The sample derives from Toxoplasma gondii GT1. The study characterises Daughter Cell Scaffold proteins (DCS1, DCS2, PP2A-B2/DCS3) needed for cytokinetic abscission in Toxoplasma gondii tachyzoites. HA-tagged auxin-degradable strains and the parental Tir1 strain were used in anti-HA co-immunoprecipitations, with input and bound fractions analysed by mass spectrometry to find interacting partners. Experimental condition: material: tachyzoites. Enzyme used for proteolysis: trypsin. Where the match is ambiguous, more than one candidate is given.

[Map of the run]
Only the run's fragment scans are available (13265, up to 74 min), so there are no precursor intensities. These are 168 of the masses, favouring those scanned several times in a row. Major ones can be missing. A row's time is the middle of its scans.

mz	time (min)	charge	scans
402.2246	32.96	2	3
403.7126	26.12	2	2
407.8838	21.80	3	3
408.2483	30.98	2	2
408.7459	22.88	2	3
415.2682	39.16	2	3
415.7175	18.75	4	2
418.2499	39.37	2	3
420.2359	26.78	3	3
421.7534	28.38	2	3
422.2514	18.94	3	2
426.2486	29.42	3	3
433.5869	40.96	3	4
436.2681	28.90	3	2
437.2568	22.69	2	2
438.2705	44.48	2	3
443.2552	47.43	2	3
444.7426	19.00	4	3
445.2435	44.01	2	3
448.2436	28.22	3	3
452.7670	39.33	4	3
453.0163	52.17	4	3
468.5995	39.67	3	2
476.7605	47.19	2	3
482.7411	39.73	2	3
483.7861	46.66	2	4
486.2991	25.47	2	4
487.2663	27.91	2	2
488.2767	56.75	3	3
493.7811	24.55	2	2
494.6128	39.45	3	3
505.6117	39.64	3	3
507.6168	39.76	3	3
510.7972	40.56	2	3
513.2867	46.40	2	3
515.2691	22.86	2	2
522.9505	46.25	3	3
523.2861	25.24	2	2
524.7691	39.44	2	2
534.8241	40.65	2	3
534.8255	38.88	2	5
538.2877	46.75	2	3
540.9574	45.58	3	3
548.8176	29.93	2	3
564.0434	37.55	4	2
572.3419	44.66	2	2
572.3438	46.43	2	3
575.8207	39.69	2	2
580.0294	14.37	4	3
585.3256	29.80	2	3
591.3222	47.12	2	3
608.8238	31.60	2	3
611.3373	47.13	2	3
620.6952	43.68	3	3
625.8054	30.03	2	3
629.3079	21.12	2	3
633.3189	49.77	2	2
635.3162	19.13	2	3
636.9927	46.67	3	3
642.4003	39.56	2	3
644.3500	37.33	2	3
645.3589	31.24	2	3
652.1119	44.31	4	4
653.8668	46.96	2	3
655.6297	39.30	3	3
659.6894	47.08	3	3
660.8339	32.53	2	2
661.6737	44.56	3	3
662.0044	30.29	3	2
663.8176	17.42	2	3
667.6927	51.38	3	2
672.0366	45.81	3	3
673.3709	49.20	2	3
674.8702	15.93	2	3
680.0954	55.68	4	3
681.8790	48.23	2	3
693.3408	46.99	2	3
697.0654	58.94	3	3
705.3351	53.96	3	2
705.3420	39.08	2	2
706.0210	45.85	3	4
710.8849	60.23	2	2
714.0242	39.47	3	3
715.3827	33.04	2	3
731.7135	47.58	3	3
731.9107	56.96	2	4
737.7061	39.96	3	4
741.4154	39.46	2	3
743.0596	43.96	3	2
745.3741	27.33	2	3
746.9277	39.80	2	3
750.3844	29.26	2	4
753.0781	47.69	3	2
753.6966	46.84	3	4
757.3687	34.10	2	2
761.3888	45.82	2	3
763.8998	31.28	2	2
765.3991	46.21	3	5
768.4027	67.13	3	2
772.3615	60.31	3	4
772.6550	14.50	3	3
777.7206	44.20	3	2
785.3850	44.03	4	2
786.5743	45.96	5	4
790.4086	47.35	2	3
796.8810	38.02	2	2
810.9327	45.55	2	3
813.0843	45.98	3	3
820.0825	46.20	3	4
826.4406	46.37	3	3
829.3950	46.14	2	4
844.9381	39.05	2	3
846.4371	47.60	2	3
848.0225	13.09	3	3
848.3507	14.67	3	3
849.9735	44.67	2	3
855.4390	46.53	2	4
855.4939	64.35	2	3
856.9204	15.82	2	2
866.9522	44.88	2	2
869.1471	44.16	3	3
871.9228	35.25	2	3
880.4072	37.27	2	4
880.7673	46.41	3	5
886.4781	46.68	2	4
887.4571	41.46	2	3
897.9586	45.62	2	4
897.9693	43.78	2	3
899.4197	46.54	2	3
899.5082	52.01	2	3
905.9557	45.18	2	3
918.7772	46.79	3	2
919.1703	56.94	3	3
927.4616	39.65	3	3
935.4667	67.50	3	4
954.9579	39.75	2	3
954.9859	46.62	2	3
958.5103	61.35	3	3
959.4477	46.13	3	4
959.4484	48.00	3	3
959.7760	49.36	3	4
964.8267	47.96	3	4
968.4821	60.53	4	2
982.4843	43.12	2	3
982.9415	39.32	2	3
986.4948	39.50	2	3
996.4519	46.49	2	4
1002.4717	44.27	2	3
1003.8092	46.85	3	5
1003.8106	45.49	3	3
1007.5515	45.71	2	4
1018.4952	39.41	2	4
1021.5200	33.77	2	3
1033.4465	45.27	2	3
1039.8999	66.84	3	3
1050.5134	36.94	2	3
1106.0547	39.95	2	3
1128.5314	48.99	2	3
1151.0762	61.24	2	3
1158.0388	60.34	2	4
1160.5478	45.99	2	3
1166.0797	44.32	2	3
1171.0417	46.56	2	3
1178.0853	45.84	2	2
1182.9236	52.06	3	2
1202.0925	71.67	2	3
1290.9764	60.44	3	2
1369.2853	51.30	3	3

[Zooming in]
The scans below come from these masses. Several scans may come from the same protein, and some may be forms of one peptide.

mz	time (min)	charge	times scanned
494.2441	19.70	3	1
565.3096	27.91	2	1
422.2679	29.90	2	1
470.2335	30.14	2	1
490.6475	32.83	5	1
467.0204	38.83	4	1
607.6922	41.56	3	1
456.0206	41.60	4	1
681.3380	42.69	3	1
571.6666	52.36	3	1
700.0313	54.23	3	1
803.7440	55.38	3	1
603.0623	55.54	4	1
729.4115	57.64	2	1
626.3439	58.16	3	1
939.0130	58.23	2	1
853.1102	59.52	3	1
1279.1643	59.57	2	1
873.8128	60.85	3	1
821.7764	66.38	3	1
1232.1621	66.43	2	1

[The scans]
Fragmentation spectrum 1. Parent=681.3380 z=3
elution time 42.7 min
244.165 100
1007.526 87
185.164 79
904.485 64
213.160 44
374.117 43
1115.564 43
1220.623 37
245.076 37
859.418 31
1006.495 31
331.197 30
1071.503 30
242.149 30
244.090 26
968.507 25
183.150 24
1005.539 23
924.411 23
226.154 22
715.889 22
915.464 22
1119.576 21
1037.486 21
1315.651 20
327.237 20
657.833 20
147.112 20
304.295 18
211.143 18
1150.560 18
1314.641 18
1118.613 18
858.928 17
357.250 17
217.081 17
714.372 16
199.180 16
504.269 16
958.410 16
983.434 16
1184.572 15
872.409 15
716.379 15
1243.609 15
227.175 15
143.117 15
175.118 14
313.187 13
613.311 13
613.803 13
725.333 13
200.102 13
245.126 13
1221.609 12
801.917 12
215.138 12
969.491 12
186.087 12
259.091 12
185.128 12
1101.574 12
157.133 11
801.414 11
Proposed sequence: GADEEILAQFC[Carbamidomethyl]NSHLLPK
How sure: 0.99
Protein: HEAT repeat-containing protein (TGGT1_216590, S7UM02)
Peak assignments: 147.112 y1+ | 226.154 y2-H2O+ | 244.090 b3+ | 244.165 y2+ | 313.187 LAQ internal | 357.250 y3+ | 374.117 DEE internal | 613.311 y10-H2O++ | 613.803 y10-NH3++ | 657.833 y11++ | 714.372 y12++ | 968.507 y8+ | 1115.564 y9+ | 1243.609 y10+ | 1314.641 y11+ | 1315.651 y11+ isotope

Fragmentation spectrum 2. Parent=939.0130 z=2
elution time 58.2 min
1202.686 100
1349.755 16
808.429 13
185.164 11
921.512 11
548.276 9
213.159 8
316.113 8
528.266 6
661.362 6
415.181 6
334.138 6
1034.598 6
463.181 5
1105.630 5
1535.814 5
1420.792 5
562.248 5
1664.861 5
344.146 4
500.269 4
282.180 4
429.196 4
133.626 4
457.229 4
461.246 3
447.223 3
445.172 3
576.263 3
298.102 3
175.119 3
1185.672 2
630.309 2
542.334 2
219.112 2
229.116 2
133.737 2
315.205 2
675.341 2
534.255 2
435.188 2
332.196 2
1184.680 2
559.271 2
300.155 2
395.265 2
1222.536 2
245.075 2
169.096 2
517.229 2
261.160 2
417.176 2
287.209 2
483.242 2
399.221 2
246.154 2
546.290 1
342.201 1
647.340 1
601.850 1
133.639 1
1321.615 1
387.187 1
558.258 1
Proposed sequence: IVEDAFPALLFLSSQAR
How sure: 0.99
Protein: HEAT repeat-containing protein (TGGT1_216590, S7UM02)
Peak assignments: 169.096 PA internal | 175.119 y1+ | 185.164 a2+ | 213.159 b2+ | 219.112 AF internal | 229.116 VE internal | 245.075 ED internal | 246.154 y2+ | 261.160 LF internal | 282.180 PAL internal | 298.102 EDA-H2O internal | 316.113 EDA internal | 334.138 DAF internal | 342.201 b3+ | 344.146 VED internal | 395.265 PALL internal | 415.181 VEDA internal | 457.229 b4+ | 461.246 y4+ | 463.181 EDAF internal | 500.269 a5+ | 528.266 b5+ | 542.334 PALLF internal | 548.276 y5+ | 601.850 y11++ | 661.362 y6+ | 808.429 y7+ | 921.512 y8+ | 1034.598 y9+ | 1105.630 y10+ | 1184.680 y11-H2O+ | 1202.686 y11+ | 1349.755 y12+ | 1420.792 y13+ | 1535.814 y14+ | 1664.861 y15+

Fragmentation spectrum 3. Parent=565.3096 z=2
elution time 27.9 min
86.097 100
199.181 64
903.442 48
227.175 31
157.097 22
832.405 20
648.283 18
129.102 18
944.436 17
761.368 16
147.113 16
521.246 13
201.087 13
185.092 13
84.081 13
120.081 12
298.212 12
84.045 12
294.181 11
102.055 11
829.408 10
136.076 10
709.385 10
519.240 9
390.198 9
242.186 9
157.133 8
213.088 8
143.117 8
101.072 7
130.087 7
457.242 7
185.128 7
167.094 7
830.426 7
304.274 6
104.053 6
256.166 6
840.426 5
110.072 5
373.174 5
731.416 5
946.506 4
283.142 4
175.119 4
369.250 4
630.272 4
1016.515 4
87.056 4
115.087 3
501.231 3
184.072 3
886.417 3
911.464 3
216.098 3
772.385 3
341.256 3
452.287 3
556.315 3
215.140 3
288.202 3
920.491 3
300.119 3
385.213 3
Proposed sequence: LLAAIEENEK
How sure: 0.99
Protein: HEAT repeat-containing protein (TGGT1_216590, S7UM02)
Peak assignments: 84.045 immonium E-H2O | 84.081 immonium K-NH3 | 86.097 immonium L/I | 87.056 immonium N | 102.055 immonium E | 129.102 y1-H2O+ | 130.087 y1-NH3+ | 147.113 y1+ | 157.133 LA-CO internal | 185.128 LA internal | 199.181 a2+ | 227.175 b2+ | 256.166 LAA internal | 298.212 b3+ | 341.256 a4+ | 369.250 b4+ | 373.174 y3-NH3+ | 390.198 y3+ | 501.231 y4-H2O+ | 519.240 y4+ | 630.272 y5-H2O+ | 648.283 y5+ | 761.368 y6+ | 832.405 y7+ | 886.417 y8-NH3+ | 903.442 y8+
Likely interfering peptide: SPDGSEVYFK, 2+, precursor 564.76. Ions: 185.092 b2+ | 294.181 y2+ | 300.119 b3+ | 457.242 y3+ | 556.315 y4+ | 772.385 y6+ | 829.408 y7+ | 944.436 y8+

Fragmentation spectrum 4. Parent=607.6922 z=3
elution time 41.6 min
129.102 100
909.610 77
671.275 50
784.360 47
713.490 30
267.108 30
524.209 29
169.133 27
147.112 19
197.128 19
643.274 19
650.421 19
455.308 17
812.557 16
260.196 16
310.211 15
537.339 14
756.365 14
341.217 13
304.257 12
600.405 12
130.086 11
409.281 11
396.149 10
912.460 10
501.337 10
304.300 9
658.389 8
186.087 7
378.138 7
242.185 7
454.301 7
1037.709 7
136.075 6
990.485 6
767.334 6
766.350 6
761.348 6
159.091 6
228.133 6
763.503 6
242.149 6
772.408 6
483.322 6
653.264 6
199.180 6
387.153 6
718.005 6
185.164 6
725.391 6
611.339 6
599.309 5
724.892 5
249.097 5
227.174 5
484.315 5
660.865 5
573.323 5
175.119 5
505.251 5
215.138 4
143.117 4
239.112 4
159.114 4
Proposed sequence: HEEQFLKPVLVQILK
How sure: 0.99
Protein: HEAT repeat-containing protein (TGGT1_216590, S7UM02)
Peak assignments: 129.102 y1-H2O+ | 130.086 y1-NH3+ | 147.112 y1+ | 169.133 PV-CO internal | 197.128 PV internal | 199.180 IL-CO internal | 227.174 IL internal | 228.133 VQ internal | 239.112 a2+ | 242.149 QI internal | 242.185 y2-H2O+ | 249.097 b2-H2O+ | 260.196 y2+ | 267.108 b2+ | 310.211 PVL internal | 341.217 LVQ internal | 378.138 b3-H2O+ | 387.153 EEQ internal | 396.149 b3+ | 409.281 PVLV internal | 454.301 LVQI internal | 455.308 y8++ | 484.315 y4-NH3+ | 501.337 y4+ | 524.209 b4+ | 537.339 PVLVQ internal | 600.405 y5+ | 611.339 b10++ | 650.421 PVLVQI internal | 653.264 b5-H2O+ | 660.865 b11++ | 671.275 b5+ | 713.490 y6+ | 724.892 b12++ | 725.391 b12++ isotope | 756.365 a6+ | 766.350 b6-H2O+ | 767.334 b6-NH3+ | 784.360 b6+ | 812.557 y7+ | 909.610 y8+ | 912.460 b7+ | 1037.709 y9+

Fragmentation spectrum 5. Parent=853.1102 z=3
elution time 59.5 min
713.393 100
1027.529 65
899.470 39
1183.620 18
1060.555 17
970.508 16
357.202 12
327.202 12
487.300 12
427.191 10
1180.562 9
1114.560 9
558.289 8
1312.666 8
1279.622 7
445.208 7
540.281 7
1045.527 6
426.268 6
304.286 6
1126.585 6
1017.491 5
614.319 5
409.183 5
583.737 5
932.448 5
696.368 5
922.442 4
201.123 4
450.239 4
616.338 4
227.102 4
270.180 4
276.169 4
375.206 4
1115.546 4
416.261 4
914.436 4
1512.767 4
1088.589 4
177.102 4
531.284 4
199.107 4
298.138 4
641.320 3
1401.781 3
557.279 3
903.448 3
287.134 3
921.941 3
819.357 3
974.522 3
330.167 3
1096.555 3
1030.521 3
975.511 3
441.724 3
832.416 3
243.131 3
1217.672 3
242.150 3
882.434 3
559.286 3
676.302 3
Proposed sequence: SAAGSAITC[Carbamidomethyl]LLSLEGVGAWPEALQR
How sure: 0.99
Protein: HEAT repeat-containing protein (TGGT1_216590, S7UM02)
Peak assignments: 199.107 PE-CO internal | 201.123 LS internal | 227.102 PE internal | 242.150 LQ internal | 243.131 LE internal | 287.134 b4+ | 298.138 PEA internal | 330.167 SLE internal | 357.202 y6++ | 416.261 y3+ | 427.191 b6-H2O+ | 441.724 y7-NH3++ | 445.208 b6+ | 450.239 y7++ | 487.300 y4+ | 540.281 b7-H2O+ | 558.289 b7+ | 616.338 y5+ | 641.320 b8-H2O+ | 696.368 y6-NH3+ | 713.393 y6+ | 819.357 b9+ | 882.434 y7-NH3+ | 899.470 y7+ | 914.436 b10-H2O+ | 932.448 b10+ | 970.508 y8+ | 1027.529 y9+ | 1045.527 b11+ | 1114.560 b12-H2O+ | 1126.585 y10+ | 1183.620 y11+ | 1312.666 y12+ | 1512.767 y14+

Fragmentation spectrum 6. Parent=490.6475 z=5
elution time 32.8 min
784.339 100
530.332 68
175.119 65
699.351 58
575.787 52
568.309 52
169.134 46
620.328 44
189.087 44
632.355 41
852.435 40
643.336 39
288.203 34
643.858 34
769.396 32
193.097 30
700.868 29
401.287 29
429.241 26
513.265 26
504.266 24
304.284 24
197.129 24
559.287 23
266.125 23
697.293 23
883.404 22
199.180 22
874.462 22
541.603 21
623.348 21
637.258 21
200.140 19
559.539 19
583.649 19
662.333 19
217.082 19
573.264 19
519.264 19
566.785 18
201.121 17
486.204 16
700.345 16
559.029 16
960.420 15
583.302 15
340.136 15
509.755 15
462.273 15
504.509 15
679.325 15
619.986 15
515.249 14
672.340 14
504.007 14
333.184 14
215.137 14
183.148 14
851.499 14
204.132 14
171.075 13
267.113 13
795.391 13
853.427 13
Proposed sequence: DTGYHQPLHDYRDHALELLR
How sure: 0.99
Protein: HEAT repeat-containing protein (TGGT1_216590, S7UM02)
Peak assignments: 175.119 y1+ | 189.087 a2+ | 217.082 b2+ | 288.203 y2+ | 401.287 y3+ | 429.241 y10+++ | 513.265 y12+++ | 530.332 y4+ | 700.868 y11++ | 769.396 y12++ | 851.499 y7+ | 874.462 y14++

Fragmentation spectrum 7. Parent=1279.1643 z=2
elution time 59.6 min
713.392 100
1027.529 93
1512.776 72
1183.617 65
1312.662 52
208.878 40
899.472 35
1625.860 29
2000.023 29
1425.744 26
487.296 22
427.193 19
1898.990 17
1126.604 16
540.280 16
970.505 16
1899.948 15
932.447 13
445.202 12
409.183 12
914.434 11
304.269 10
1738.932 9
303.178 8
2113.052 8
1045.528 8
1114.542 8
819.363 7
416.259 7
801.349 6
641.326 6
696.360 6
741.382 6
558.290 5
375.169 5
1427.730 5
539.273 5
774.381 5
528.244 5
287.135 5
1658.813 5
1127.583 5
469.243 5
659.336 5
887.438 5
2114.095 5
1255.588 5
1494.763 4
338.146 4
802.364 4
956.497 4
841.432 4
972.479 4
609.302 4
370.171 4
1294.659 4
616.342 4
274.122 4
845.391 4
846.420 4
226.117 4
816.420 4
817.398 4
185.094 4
The same neutral mass as scan 5, at another charge and at about the same time. The peaks in common include that scan's y6+, y7+, y8+, y9+, y10+, y11+, y12+ and y14+.
Proposed sequence: SAAGSAITC[Carbamidomethyl]LLSLEGVGAWPEALQR
How sure: 0.99
Protein: HEAT repeat-containing protein (TGGT1_216590, S7UM02)
Peak assignments: 274.122 C[Carbamidomethyl]L internal | 287.135 b4+ | 303.178 y2+ | 375.169 ITC[Carbamidomethyl] internal | 416.259 y3+ | 427.193 b6-H2O+ | 445.202 b6+ | 487.296 y4+ | 540.280 b7-H2O+ | 558.290 b7+ | 616.342 y5+ | 641.326 b8-H2O+ | 659.336 b8+ | 696.360 y6-NH3+ | 713.392 y6+ | 801.349 b9-H2O+ | 819.363 b9+ | 899.472 y7+ | 914.434 b10-H2O+ | 932.447 b10+ | 970.505 y8+ | 1027.529 y9+ | 1045.528 b11+ | 1114.542 b12-H2O+ | 1126.604 y10+ | 1127.583 y21-NH3++ | 1183.617 y11+ | 1294.659 y12-H2O+ | 1312.662 y12+ | 1425.744 y13+ | 1494.763 y14-H2O+ | 1512.776 y14+ | 1625.860 y15+ | 1738.932 y16+ | 1898.990 y17+ | 2000.023 y18+

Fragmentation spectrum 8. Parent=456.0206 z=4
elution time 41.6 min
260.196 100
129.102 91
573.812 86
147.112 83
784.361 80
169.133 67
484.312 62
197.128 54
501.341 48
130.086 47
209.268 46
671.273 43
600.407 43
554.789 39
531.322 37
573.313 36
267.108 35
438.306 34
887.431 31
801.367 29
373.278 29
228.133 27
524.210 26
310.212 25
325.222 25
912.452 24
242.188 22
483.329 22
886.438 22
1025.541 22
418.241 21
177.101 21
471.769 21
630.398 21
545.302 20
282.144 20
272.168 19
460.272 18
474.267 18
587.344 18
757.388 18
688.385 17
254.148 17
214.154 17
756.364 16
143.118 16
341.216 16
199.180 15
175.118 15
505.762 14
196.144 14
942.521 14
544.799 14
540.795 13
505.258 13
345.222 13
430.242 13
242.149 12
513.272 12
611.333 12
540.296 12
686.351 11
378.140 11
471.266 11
The same neutral mass as scan 4, in a different charge state and at about the same time. Recurring here: that scan's b5+, b6+, b7+, b10++, y1+, y2+, y4+ and y5+.
Proposed sequence: HEEQFLKPVLVQILK
How sure: 0.99
Protein: HEAT repeat-containing protein (TGGT1_216590, S7UM02)
Peak assignments: 129.102 y1-H2O+ | 130.086 y1-NH3+ | 147.112 y1+ | 260.196 y2+ | 267.108 b2+ | 310.212 PVL internal | 325.222 KPV internal | 341.216 LVQ internal | 373.278 y3+ | 378.140 b3-H2O+ | 438.306 LKPV internal | 483.329 y4-H2O+ | 484.312 y4-NH3+ | 501.341 y4+ | 505.258 b8++ | 505.762 b8++ isotope | 524.210 b4+ | 554.789 b9++ | 600.407 y5+ | 611.333 b10++ | 671.273 b5+ | 756.364 a6+ | 784.361 b6+ | 912.452 b7+

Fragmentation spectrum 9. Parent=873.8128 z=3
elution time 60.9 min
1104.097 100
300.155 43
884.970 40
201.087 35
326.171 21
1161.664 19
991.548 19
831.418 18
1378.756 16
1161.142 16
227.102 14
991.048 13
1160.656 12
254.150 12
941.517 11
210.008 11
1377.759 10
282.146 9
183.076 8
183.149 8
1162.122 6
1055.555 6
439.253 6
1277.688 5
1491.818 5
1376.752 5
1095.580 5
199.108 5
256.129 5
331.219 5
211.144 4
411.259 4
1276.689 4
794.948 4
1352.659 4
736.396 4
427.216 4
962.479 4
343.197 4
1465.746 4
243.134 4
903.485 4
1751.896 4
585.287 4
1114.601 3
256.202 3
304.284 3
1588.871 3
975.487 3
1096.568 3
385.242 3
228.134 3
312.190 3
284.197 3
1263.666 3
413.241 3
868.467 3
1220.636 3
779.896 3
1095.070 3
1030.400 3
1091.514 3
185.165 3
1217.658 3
Proposed sequence: EAVLPEVLPLIEASLVDANWERR
How sure: 0.90
Protein: HEAT repeat-containing protein (TGGT1_216590, S7UM02)
Peak assignments: 183.076 b2-H2O+ | 183.149 LP-CO internal | 199.108 PE-CO internal | 201.087 b2+ | 211.144 LP internal | 227.102 PE internal | 243.134 IE internal | 282.146 b3-H2O+ | 284.197 AVL internal | 300.155 b3+ | 326.171 PEV internal | 331.219 y2+ | 385.242 a4+ | 413.241 b4+ | 439.253 VLPE internal | 779.896 y13++ | 831.418 y6+ | 884.970 y15++ | 941.517 y16++ | 991.048 y17++ | 991.548 y17++ isotope | 1055.555 y18++ | 1095.070 y19-H2O++ | 1095.580 y19-NH3++ | 1104.097 y19++ | 1160.656 y20++ | 1751.896 y15-NH3+

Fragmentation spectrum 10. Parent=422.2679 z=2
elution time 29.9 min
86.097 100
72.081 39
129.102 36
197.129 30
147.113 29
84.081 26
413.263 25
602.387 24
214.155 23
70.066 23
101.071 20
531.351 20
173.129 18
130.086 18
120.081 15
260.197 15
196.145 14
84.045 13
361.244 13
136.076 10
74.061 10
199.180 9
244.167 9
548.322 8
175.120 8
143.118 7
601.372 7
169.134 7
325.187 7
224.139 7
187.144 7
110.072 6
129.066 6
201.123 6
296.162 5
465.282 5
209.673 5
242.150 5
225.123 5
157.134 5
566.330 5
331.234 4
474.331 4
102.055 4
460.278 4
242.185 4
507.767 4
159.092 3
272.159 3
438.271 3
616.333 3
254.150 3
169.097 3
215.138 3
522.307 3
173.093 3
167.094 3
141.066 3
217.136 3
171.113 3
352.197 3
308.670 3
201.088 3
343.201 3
Proposed sequence: QLAGLTLK
How sure: 0.99
Protein: HEAT repeat-containing protein (TGGT1_216590, S7UM02)
Peak assignments: 74.061 immonium T | 84.045 immonium Q-NH3 | 84.081 immonium K-NH3 | 86.097 immonium L/I | 101.071 a1+ | 129.066 AG internal | 129.102 y1-H2O+ | 130.086 y1-NH3+ | 143.118 GL-CO internal | 147.113 y1+ | 171.113 GL internal | 187.144 LT-CO internal | 197.129 LT-H2O internal | 214.155 a2+ | 215.138 LT internal | 224.139 b2-H2O+ | 225.123 b2-NH3+ | 242.150 b2+ | 242.185 y2-H2O+ | 254.150 GLT-H2O internal | 260.197 y2+ | 272.159 GLT internal | 296.162 b3-NH3+ | 352.197 b4-H2O+ | 361.244 y3+ | 413.263 p-H2O++ | 465.282 b5-H2O+ | 474.331 y4+ | 531.351 y5+ | 566.330 b6-H2O+ | 602.387 y6+

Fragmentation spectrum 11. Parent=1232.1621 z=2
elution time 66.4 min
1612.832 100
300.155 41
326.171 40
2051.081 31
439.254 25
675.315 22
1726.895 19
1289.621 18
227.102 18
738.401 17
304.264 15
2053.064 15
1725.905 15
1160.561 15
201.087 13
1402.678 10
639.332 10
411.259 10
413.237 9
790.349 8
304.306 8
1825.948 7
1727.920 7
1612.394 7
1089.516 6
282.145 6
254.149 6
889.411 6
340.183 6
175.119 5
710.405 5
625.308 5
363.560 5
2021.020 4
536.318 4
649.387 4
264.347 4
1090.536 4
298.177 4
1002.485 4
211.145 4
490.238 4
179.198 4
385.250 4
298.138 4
Relative to scan 9, this peptide measures about 156.11 Da lighter. The peaks in common include that scan's b2+, b3+ and b4+. Shifted by that mass: that scan's y6+ to 675.315 (y5+ here).
Proposed sequence: EAVLPEVLPLIEASLVDANWER
How sure: 0.99
Protein: HEAT repeat-containing protein (TGGT1_216590, S7UM02)
Peak assignments: 175.119 y1+ | 201.087 b2+ | 211.145 LP internal | 227.102 PE internal | 282.145 b3-H2O+ | 300.155 b3+ | 326.171 PEV internal | 340.183 LPE internal | 413.237 b4+ | 439.254 VLPE internal | 490.238 y3+ | 639.332 b6+ | 649.387 PEVLPL internal | 675.315 y5+ | 710.405 a7+ | 738.401 b7+ | 790.349 y6+ | 889.411 y7+ | 1002.485 y8+ | 1089.516 y9+ | 1160.561 y10+ | 1289.621 y11+ | 1402.678 y12+ | 1612.832 y14+ | 1725.905 y15+ | 1726.895 y15+ isotope | 2051.081 y18+

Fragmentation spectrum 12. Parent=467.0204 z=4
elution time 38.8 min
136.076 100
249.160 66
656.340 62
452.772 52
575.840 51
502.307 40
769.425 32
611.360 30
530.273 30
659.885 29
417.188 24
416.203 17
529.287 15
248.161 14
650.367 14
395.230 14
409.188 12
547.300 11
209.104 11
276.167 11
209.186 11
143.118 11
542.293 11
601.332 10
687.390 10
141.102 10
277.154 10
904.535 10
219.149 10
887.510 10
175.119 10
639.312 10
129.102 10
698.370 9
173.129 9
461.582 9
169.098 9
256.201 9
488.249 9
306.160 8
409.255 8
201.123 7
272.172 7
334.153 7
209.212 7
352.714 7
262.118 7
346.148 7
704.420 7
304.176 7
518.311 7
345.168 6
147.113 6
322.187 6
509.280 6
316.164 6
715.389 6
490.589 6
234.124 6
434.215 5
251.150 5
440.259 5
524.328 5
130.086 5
Proposed sequence: QPHALPAFVSLYIRPR
How sure: 0.99
Protein: HEAT repeat-containing protein (TGGT1_216590, S7UM02)
Peak assignments: 136.076 immonium Y | 141.102 PA-CO internal | 169.098 PA internal | 173.129 SL-CO internal | 175.119 y1+ | 201.123 SL internal | 209.104 HA internal | 249.160 LY-CO internal | 272.172 y2+ | 277.154 LY internal | 316.164 PAF internal | 322.187 HAL internal | 345.168 b3-H2O+ | 346.148 b3-NH3+ | 352.714 y5++ | 409.255 y6++ | 416.203 b4-H2O+ | 417.188 b4-NH3+ | 434.215 b4+ | 440.259 y11+++ | 452.772 y7++ | 502.307 y8++ | 524.328 y4-NH3+ | 529.287 b5-H2O+ | 530.273 b5-NH3+ | 547.300 b5+ | 575.840 y9++ | 611.360 y10++ | 659.885 y11++ | 687.390 y5-NH3+ | 698.370 b7-NH3+ | 704.420 y5+ | 715.389 b7+ | 887.510 y7-NH3+ | 904.535 y7+

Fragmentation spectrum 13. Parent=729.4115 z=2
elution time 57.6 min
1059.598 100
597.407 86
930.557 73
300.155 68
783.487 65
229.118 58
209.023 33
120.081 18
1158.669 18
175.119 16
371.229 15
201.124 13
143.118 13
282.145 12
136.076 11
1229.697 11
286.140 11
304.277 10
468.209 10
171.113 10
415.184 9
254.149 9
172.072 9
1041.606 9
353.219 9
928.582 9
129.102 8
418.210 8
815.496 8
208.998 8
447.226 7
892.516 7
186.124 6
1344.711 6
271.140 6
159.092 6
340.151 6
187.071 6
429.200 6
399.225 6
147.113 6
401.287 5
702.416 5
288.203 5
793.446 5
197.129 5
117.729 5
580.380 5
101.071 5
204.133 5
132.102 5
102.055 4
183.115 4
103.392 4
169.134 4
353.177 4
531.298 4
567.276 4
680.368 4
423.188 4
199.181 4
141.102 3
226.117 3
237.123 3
Proposed sequence: LDAVEFWPVLLR
How sure: 0.99
Protein: HEAT repeat-containing protein (TGGT1_216590, S7UM02)
Peak assignments: 102.055 immonium E | 120.081 immonium F | 143.118 AV-CO internal | 159.092 immonium W | 169.134 PV-CO internal | 171.113 AV internal | 175.119 y1+ | 187.071 DA internal | 197.129 PV internal | 201.124 a2+ | 229.118 b2+ | 282.145 b3-H2O+ | 286.140 DAV internal | 288.203 y2+ | 300.155 b3+ | 371.229 a4+ | 399.225 b4+ | 401.287 y3+ | 415.184 DAVE internal | 447.226 AVEF internal | 580.380 y5-NH3+ | 597.407 y5+ | 783.487 y6+ | 930.557 y7+ | 1059.598 y8+ | 1158.669 y9+ | 1229.697 y10+

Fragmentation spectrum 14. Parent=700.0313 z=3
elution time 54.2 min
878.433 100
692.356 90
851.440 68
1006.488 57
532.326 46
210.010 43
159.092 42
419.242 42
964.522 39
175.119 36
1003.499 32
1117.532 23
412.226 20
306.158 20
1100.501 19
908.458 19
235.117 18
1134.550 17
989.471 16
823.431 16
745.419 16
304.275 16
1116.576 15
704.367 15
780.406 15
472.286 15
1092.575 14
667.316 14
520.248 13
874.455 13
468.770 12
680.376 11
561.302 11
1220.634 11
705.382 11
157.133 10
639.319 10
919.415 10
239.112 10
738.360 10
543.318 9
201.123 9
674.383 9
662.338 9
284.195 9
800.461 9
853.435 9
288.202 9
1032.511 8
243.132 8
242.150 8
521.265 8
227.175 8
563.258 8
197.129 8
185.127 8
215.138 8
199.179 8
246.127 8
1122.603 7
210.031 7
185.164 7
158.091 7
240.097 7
Proposed sequence: LAPHLGDFLQQWC[Carbamidomethyl]IIMR
How sure: 0.99
Protein: HEAT repeat-containing protein (TGGT1_216590, S7UM02)
Peak assignments: 157.133 a2+ | 158.091 y1-NH3+ | 159.092 immonium W | 175.119 y1+ | 185.127 b2+ | 199.179 II-CO internal | 227.175 II internal | 235.117 PH internal | 242.150 LQ internal | 306.158 y2+ | 419.242 b4+ | 520.248 PHLGD internal | 532.326 b5+ | 667.316 PHLGDF internal | 692.356 y5+ | 704.367 b7+ | 851.440 b8+ | 878.433 y6+ | 964.522 b9+ | 989.471 y7-NH3+ | 1006.488 y7+ | 1092.575 b10+ | 1117.532 y8-NH3+ | 1134.550 y8+ | 1220.634 b11+
Likely interfering peptide: LGIIEEAISELGR, 2+, precursor 700.39. Ions: 284.195 b3+ | 674.383 y6+ | 745.419 y7+ | 874.455 y8+ | 1003.499 y9+

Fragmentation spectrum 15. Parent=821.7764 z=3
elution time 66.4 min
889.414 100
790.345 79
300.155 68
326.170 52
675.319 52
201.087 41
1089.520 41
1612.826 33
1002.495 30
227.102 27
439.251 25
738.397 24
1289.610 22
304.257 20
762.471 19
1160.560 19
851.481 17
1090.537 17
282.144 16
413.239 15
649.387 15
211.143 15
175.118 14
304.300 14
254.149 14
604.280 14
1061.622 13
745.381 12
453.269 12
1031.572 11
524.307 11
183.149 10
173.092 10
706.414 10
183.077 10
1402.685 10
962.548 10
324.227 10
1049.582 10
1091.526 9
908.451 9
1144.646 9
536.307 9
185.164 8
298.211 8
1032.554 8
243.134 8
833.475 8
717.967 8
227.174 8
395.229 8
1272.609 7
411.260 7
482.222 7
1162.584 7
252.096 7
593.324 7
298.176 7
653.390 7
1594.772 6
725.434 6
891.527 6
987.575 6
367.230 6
The same neutral mass as scan 11, in a different charge state and at about the same time. The peaks in common include scan 11's y6+, y7+, y8+, y9+, y10+, y11+, y12+ and y14+.
Proposed sequence: EAVLPEVLPLIEASLVDANWER
How sure: 0.99
Protein: HEAT repeat-containing protein (TGGT1_216590, S7UM02)
Peak assignments: 173.092 a2+ | 175.118 y1+ | 183.077 b2-H2O+ | 183.149 LP-CO internal | 201.087 b2+ | 211.143 LP internal | 227.102 PE internal | 227.174 LI internal | 243.134 IE internal | 282.144 b3-H2O+ | 300.155 b3+ | 324.227 LPL internal | 326.170 PEV internal | 395.229 b4-H2O+ | 413.239 b4+ | 439.251 VLPE internal | 453.269 PLIE internal | 524.307 PLIEA internal | 536.307 PEVLP internal | 604.280 y4+ | 649.387 PEVLPL internal | 675.319 y5+ | 738.397 b7+ | 790.345 y6+ | 833.475 b8-H2O+ | 851.481 b8+ | 889.414 y7+ | 1002.495 y8+ | 1061.622 b10+ | 1089.520 y9+ | 1160.560 y10+ | 1289.610 y11+ | 1402.685 y12+ | 1612.826 y14+

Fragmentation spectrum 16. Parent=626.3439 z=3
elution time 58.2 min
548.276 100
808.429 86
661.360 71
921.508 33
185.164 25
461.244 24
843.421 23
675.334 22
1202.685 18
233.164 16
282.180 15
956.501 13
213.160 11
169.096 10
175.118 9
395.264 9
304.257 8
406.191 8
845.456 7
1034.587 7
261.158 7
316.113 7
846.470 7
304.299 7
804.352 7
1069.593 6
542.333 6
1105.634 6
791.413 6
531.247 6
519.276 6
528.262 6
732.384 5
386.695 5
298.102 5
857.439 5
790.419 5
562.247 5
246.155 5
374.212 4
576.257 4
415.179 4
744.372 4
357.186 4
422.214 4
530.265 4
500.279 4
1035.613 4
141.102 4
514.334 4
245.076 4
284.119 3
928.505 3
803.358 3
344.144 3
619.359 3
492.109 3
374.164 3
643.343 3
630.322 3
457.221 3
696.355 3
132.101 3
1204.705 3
Same neutral mass as scan 2, in a different charge state and at about the same time. Recurring here: scan 2's y4+, y5+, y6+, y7+, y8+, y9+, y10+ and y11+.
Proposed sequence: IVEDAFPALLFLSSQAR
How sure: 0.99
Protein: HEAT repeat-containing protein (TGGT1_216590, S7UM02)
Peak assignments: 141.102 PA-CO internal | 169.096 PA internal | 175.118 y1+ | 185.164 a2+ | 213.160 b2+ | 233.164 LF-CO internal | 245.076 ED internal | 246.155 y2+ | 261.158 LF internal | 282.180 PAL internal | 298.102 EDA-H2O internal | 316.113 EDA internal | 344.144 VED internal | 357.186 y3-NH3+ | 374.164 SSQA internal | 374.212 y3+ | 395.264 PALL internal | 415.179 VEDA internal | 457.221 b4+ | 461.244 y4+ | 528.262 b5+ | 530.265 y5-H2O+ | 531.247 y5-NH3+ | 542.333 PALLF internal | 548.276 y5+ | 643.343 y6-H2O+ | 661.360 y6+ | 675.334 b6+ | 790.419 y7-H2O+ | 808.429 y7+ | 843.421 b8+ | 921.508 y8+ | 928.505 a9+ | 956.501 b9+ | 1034.587 y9+ | 1069.593 b10+ | 1105.634 y10+ | 1202.685 y11+
Likely interfering peptide: IPDAYENLLLNVLSGDK, 3+, precursor 625.33. Ions: 406.191 y4+ | 519.276 y5+ | 732.384 y7+ | 803.358 b7+

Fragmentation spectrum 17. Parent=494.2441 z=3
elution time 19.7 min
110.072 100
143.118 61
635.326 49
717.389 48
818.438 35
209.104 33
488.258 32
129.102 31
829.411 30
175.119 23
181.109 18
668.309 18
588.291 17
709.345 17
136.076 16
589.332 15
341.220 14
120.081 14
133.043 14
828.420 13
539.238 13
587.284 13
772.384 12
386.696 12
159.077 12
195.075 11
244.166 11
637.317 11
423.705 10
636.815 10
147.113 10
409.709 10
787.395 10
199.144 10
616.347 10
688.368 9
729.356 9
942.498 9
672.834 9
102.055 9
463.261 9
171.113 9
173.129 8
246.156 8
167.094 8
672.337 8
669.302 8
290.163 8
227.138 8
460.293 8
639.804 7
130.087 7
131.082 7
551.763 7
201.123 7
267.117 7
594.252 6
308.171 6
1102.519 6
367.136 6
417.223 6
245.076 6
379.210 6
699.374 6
Proposed sequence: HAVAC[Carbamidomethyl]LGHFAQNR
How sure: 0.99
Protein: HEAT repeat-containing protein (TGGT1_216590, S7UM02)
Peak assignments: 110.072 immonium H | 120.081 immonium F | 133.043 immonium C(cam) | 143.118 AV-CO internal | 171.113 AV internal | 175.119 y1+ | 181.109 a2+ | 209.104 b2+ | 290.163 b3-H2O+ | 308.171 b3+ | 379.210 b4+ | 386.696 y6++ | 417.223 y3+ | 423.705 b8++ | 488.258 y4+ | 539.238 b5+ | 551.763 y9++ | 587.284 y10++ | 635.326 y5+ | 636.815 y11++ | 637.317 y11++ isotope | 672.337 y12++ | 672.834 y12++ isotope | 709.345 b7+ | 772.384 y6+ | 829.411 y7+ | 942.498 y8+ | 1102.519 y9+

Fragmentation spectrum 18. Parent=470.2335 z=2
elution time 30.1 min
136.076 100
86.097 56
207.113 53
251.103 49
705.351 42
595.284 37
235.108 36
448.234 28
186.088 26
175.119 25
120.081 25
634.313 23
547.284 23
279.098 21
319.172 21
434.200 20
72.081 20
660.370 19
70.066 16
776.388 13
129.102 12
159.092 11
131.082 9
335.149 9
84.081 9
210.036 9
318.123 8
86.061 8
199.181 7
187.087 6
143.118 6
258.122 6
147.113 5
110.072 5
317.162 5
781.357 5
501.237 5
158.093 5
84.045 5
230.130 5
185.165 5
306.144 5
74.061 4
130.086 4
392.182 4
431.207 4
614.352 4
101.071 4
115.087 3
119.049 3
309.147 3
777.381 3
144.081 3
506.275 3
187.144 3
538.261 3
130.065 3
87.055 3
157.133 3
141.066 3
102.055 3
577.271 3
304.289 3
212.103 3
Proposed sequence: YAAWIC[Carbamidomethyl]R
How sure: 0.90
Protein: HEAT repeat-containing protein (TGGT1_216590, S7UM02)
Peak assignments: 86.097 immonium L/I | 136.076 immonium Y | 158.093 y1-NH3+ | 159.092 immonium W | 175.119 y1+ | 207.113 a2+ | 230.130 AW-CO internal | 235.108 b2+ | 258.122 AW internal | 306.144 b3+ | 309.147 y4-NH3++ | 318.123 y2-NH3+ | 335.149 y2+ | 431.207 y3-NH3+ | 448.234 y3+ | 634.313 y4+ | 705.351 y5+ | 776.388 y6+

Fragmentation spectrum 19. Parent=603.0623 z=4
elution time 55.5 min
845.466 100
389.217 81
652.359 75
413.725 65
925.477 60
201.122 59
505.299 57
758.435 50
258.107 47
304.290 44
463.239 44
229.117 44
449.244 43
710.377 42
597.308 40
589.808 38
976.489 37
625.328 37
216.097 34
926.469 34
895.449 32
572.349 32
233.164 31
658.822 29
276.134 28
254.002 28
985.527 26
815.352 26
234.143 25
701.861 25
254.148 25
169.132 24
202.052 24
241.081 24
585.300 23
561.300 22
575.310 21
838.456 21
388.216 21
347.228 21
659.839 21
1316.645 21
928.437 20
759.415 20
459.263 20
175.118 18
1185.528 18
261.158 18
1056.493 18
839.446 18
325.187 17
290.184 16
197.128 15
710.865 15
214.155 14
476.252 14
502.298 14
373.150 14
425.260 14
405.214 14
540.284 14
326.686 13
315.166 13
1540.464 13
Proposed sequence: LFQLLDDAREDVVDGAFSALSK
How sure: 0.90
Protein: HEAT repeat-containing protein (TGGT1_216590, S7UM02)
Peak assignments: 201.122 y4-NH3++ | 233.164 a2+ | 234.143 y2+ | 261.158 b2+ | 276.134 GAF internal | 326.686 y6++ | 347.228 y3+ | 389.217 b3+ | 502.298 b4+ | 505.299 y5+ | 652.359 y6+ | 658.822 b11++ | 895.449 y9+ | 1316.645 b11+

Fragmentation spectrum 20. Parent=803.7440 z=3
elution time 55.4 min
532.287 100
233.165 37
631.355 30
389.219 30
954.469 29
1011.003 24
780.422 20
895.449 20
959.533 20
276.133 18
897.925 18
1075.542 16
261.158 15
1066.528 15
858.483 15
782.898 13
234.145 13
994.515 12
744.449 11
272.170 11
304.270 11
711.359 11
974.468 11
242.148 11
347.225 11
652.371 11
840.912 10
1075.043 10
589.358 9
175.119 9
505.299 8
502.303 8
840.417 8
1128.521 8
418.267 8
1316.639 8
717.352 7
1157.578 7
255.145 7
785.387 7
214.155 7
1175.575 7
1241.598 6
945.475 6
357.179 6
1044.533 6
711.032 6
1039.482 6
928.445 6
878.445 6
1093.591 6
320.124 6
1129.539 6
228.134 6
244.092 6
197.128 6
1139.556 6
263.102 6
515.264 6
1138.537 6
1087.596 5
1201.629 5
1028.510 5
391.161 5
Same neutral mass as scan 19, at another charge and at about the same time. The peaks in common include that scan's b3+, b4+, b11+, y2+, y3+, y5+, y6+ and y9+.
Proposed sequence: LFQLLDDAREDVVDGAFSALSK
How sure: 0.99
Protein: HEAT repeat-containing protein (TGGT1_216590, S7UM02)
Peak assignments: 214.155 QL-CO internal | 233.165 a2+ | 234.145 y2+ | 242.148 QL internal | 244.092 DGA internal | 261.158 b2+ | 276.133 FQ internal | 347.225 y3+ | 389.219 b3+ | 391.161 DGAF internal | 418.267 y4+ | 502.303 b4+ | 505.299 y5+ | 652.371 y6+ | 780.422 y8+ | 782.898 y15++ | 840.417 y16++ | 840.912 y16++ isotope | 895.449 y9+ | 897.925 y17++ | 945.475 y18-H2O++ | 954.469 y18++ | 994.515 y10+ | 1011.003 y19++ | 1066.528 y20-NH3++ | 1075.043 y20++ | 1075.542 y20++ isotope | 1093.591 y11+ | 1139.556 y21-H2O++ | 1201.629 b10+ | 1316.639 b11+

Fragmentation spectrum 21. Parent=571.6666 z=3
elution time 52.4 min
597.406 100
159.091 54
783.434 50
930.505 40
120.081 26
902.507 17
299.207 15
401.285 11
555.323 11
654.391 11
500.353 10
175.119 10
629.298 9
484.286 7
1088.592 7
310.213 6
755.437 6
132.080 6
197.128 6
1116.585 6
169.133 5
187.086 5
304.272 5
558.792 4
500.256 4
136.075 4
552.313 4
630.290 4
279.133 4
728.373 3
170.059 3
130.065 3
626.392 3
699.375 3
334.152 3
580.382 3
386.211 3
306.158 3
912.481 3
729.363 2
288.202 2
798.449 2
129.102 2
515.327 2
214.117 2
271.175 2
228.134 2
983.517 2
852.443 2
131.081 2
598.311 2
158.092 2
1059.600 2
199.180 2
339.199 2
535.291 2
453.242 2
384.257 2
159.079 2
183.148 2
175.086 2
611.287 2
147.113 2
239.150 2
Compared with scan 13, the neutral mass is about 255.17 Da heavier. Shared peaks include that scan's y1+, y2+, y3+, y5+ and y8+. Shifted by that mass: that scan's b2+ to 484.286 (b4+ here), b3+ to 555.323 (b5+ here), b4+ to 654.391 (b6+ here).
Proposed sequence: VRLDAVEFWPVLLR
How sure: 0.99
Protein: HEAT repeat-containing protein (TGGT1_216590, S7UM02)
Peak assignments: 120.081 b2-NH3++ | 158.092 y1-NH3+ | 159.091 immonium W | 169.133 PV-CO internal | 175.119 y1+ | 197.128 PV internal | 239.150 b2-NH3+ | 271.175 y2-NH3+ | 288.202 y2+ | 299.207 y5++ | 306.158 FW-CO internal | 310.213 PVL internal | 334.152 FW internal | 384.257 y3-NH3+ | 401.285 y3+ | 484.286 b4+ | 500.353 y4+ | 555.323 b5+ | 558.792 b9++ | 580.382 y5-NH3+ | 597.406 y5+ | 598.311 b10-H2O++ | 626.392 a6+ | 654.391 b6+ | 755.437 a7+ | 783.434 b7+ | 798.449 y13-H2O++ | 902.507 a8+ | 930.505 b8+ | 1059.600 y8+ | 1088.592 a9+ | 1116.585 b9+

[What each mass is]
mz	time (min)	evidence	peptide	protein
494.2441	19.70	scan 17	HAVAC[Carbamidomethyl]LGHFAQNR	HEAT repeat-containing protein (S7UM02)
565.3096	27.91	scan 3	LLAAIEENEK	HEAT repeat-containing protein (S7UM02)
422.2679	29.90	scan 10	QLAGLTLK	HEAT repeat-containing protein (S7UM02)
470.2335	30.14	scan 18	YAAWIC[Carbamidomethyl]R	HEAT repeat-containing protein (S7UM02)
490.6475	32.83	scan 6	DTGYHQPLHDYRDHALELLR	HEAT repeat-containing protein (S7UM02)
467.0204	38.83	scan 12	QPHALPAFVSLYIRPR	HEAT repeat-containing protein (S7UM02)
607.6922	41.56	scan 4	HEEQFLKPVLVQILK	HEAT repeat-containing protein (S7UM02)
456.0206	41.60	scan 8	HEEQFLKPVLVQILK	HEAT repeat-containing protein (S7UM02)
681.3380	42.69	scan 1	GADEEILAQFC[Carbamidomethyl]NSHLLPK	HEAT repeat-containing protein (S7UM02)
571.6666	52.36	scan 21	VRLDAVEFWPVLLR	HEAT repeat-containing protein (S7UM02)
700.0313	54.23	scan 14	LAPHLGDFLQQWC[Carbamidomethyl]IIMR	HEAT repeat-containing protein (S7UM02)
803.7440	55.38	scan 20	LFQLLDDAREDVVDGAFSALSK	HEAT repeat-containing protein (S7UM02)
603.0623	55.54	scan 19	LFQLLDDAREDVVDGAFSALSK	HEAT repeat-containing protein (S7UM02)
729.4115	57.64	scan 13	LDAVEFWPVLLR	HEAT repeat-containing protein (S7UM02)
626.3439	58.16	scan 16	IVEDAFPALLFLSSQAR	HEAT repeat-containing protein (S7UM02)
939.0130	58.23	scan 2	IVEDAFPALLFLSSQAR	HEAT repeat-containing protein (S7UM02)
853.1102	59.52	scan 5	SAAGSAITC[Carbamidomethyl]LLSLEGVGAWPEALQR	HEAT repeat-containing protein (S7UM02)
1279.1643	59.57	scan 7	SAAGSAITC[Carbamidomethyl]LLSLEGVGAWPEALQR	HEAT repeat-containing protein (S7UM02)
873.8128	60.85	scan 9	EAVLPEVLPLIEASLVDANWERR	HEAT repeat-containing protein (S7UM02)
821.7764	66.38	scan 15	EAVLPEVLPLIEASLVDANWER	HEAT repeat-containing protein (S7UM02)
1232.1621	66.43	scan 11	EAVLPEVLPLIEASLVDANWER	HEAT repeat-containing protein (S7UM02)

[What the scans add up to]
- Scans 1, 2, 3, 4, 5, 6, 7, 8, 9, 10, 11, 12, 13, 14, 15, 16, 17, 18, 19, 20 and 21: 16 peptides of HEAT repeat-containing protein (TGGT1_216590, S7UM02). These scans cover residues 93-100, 107-132, 136-199, 245-262, 278-290, 363-396, 488-510, 561-582 and 884-900 of its 1010 residues.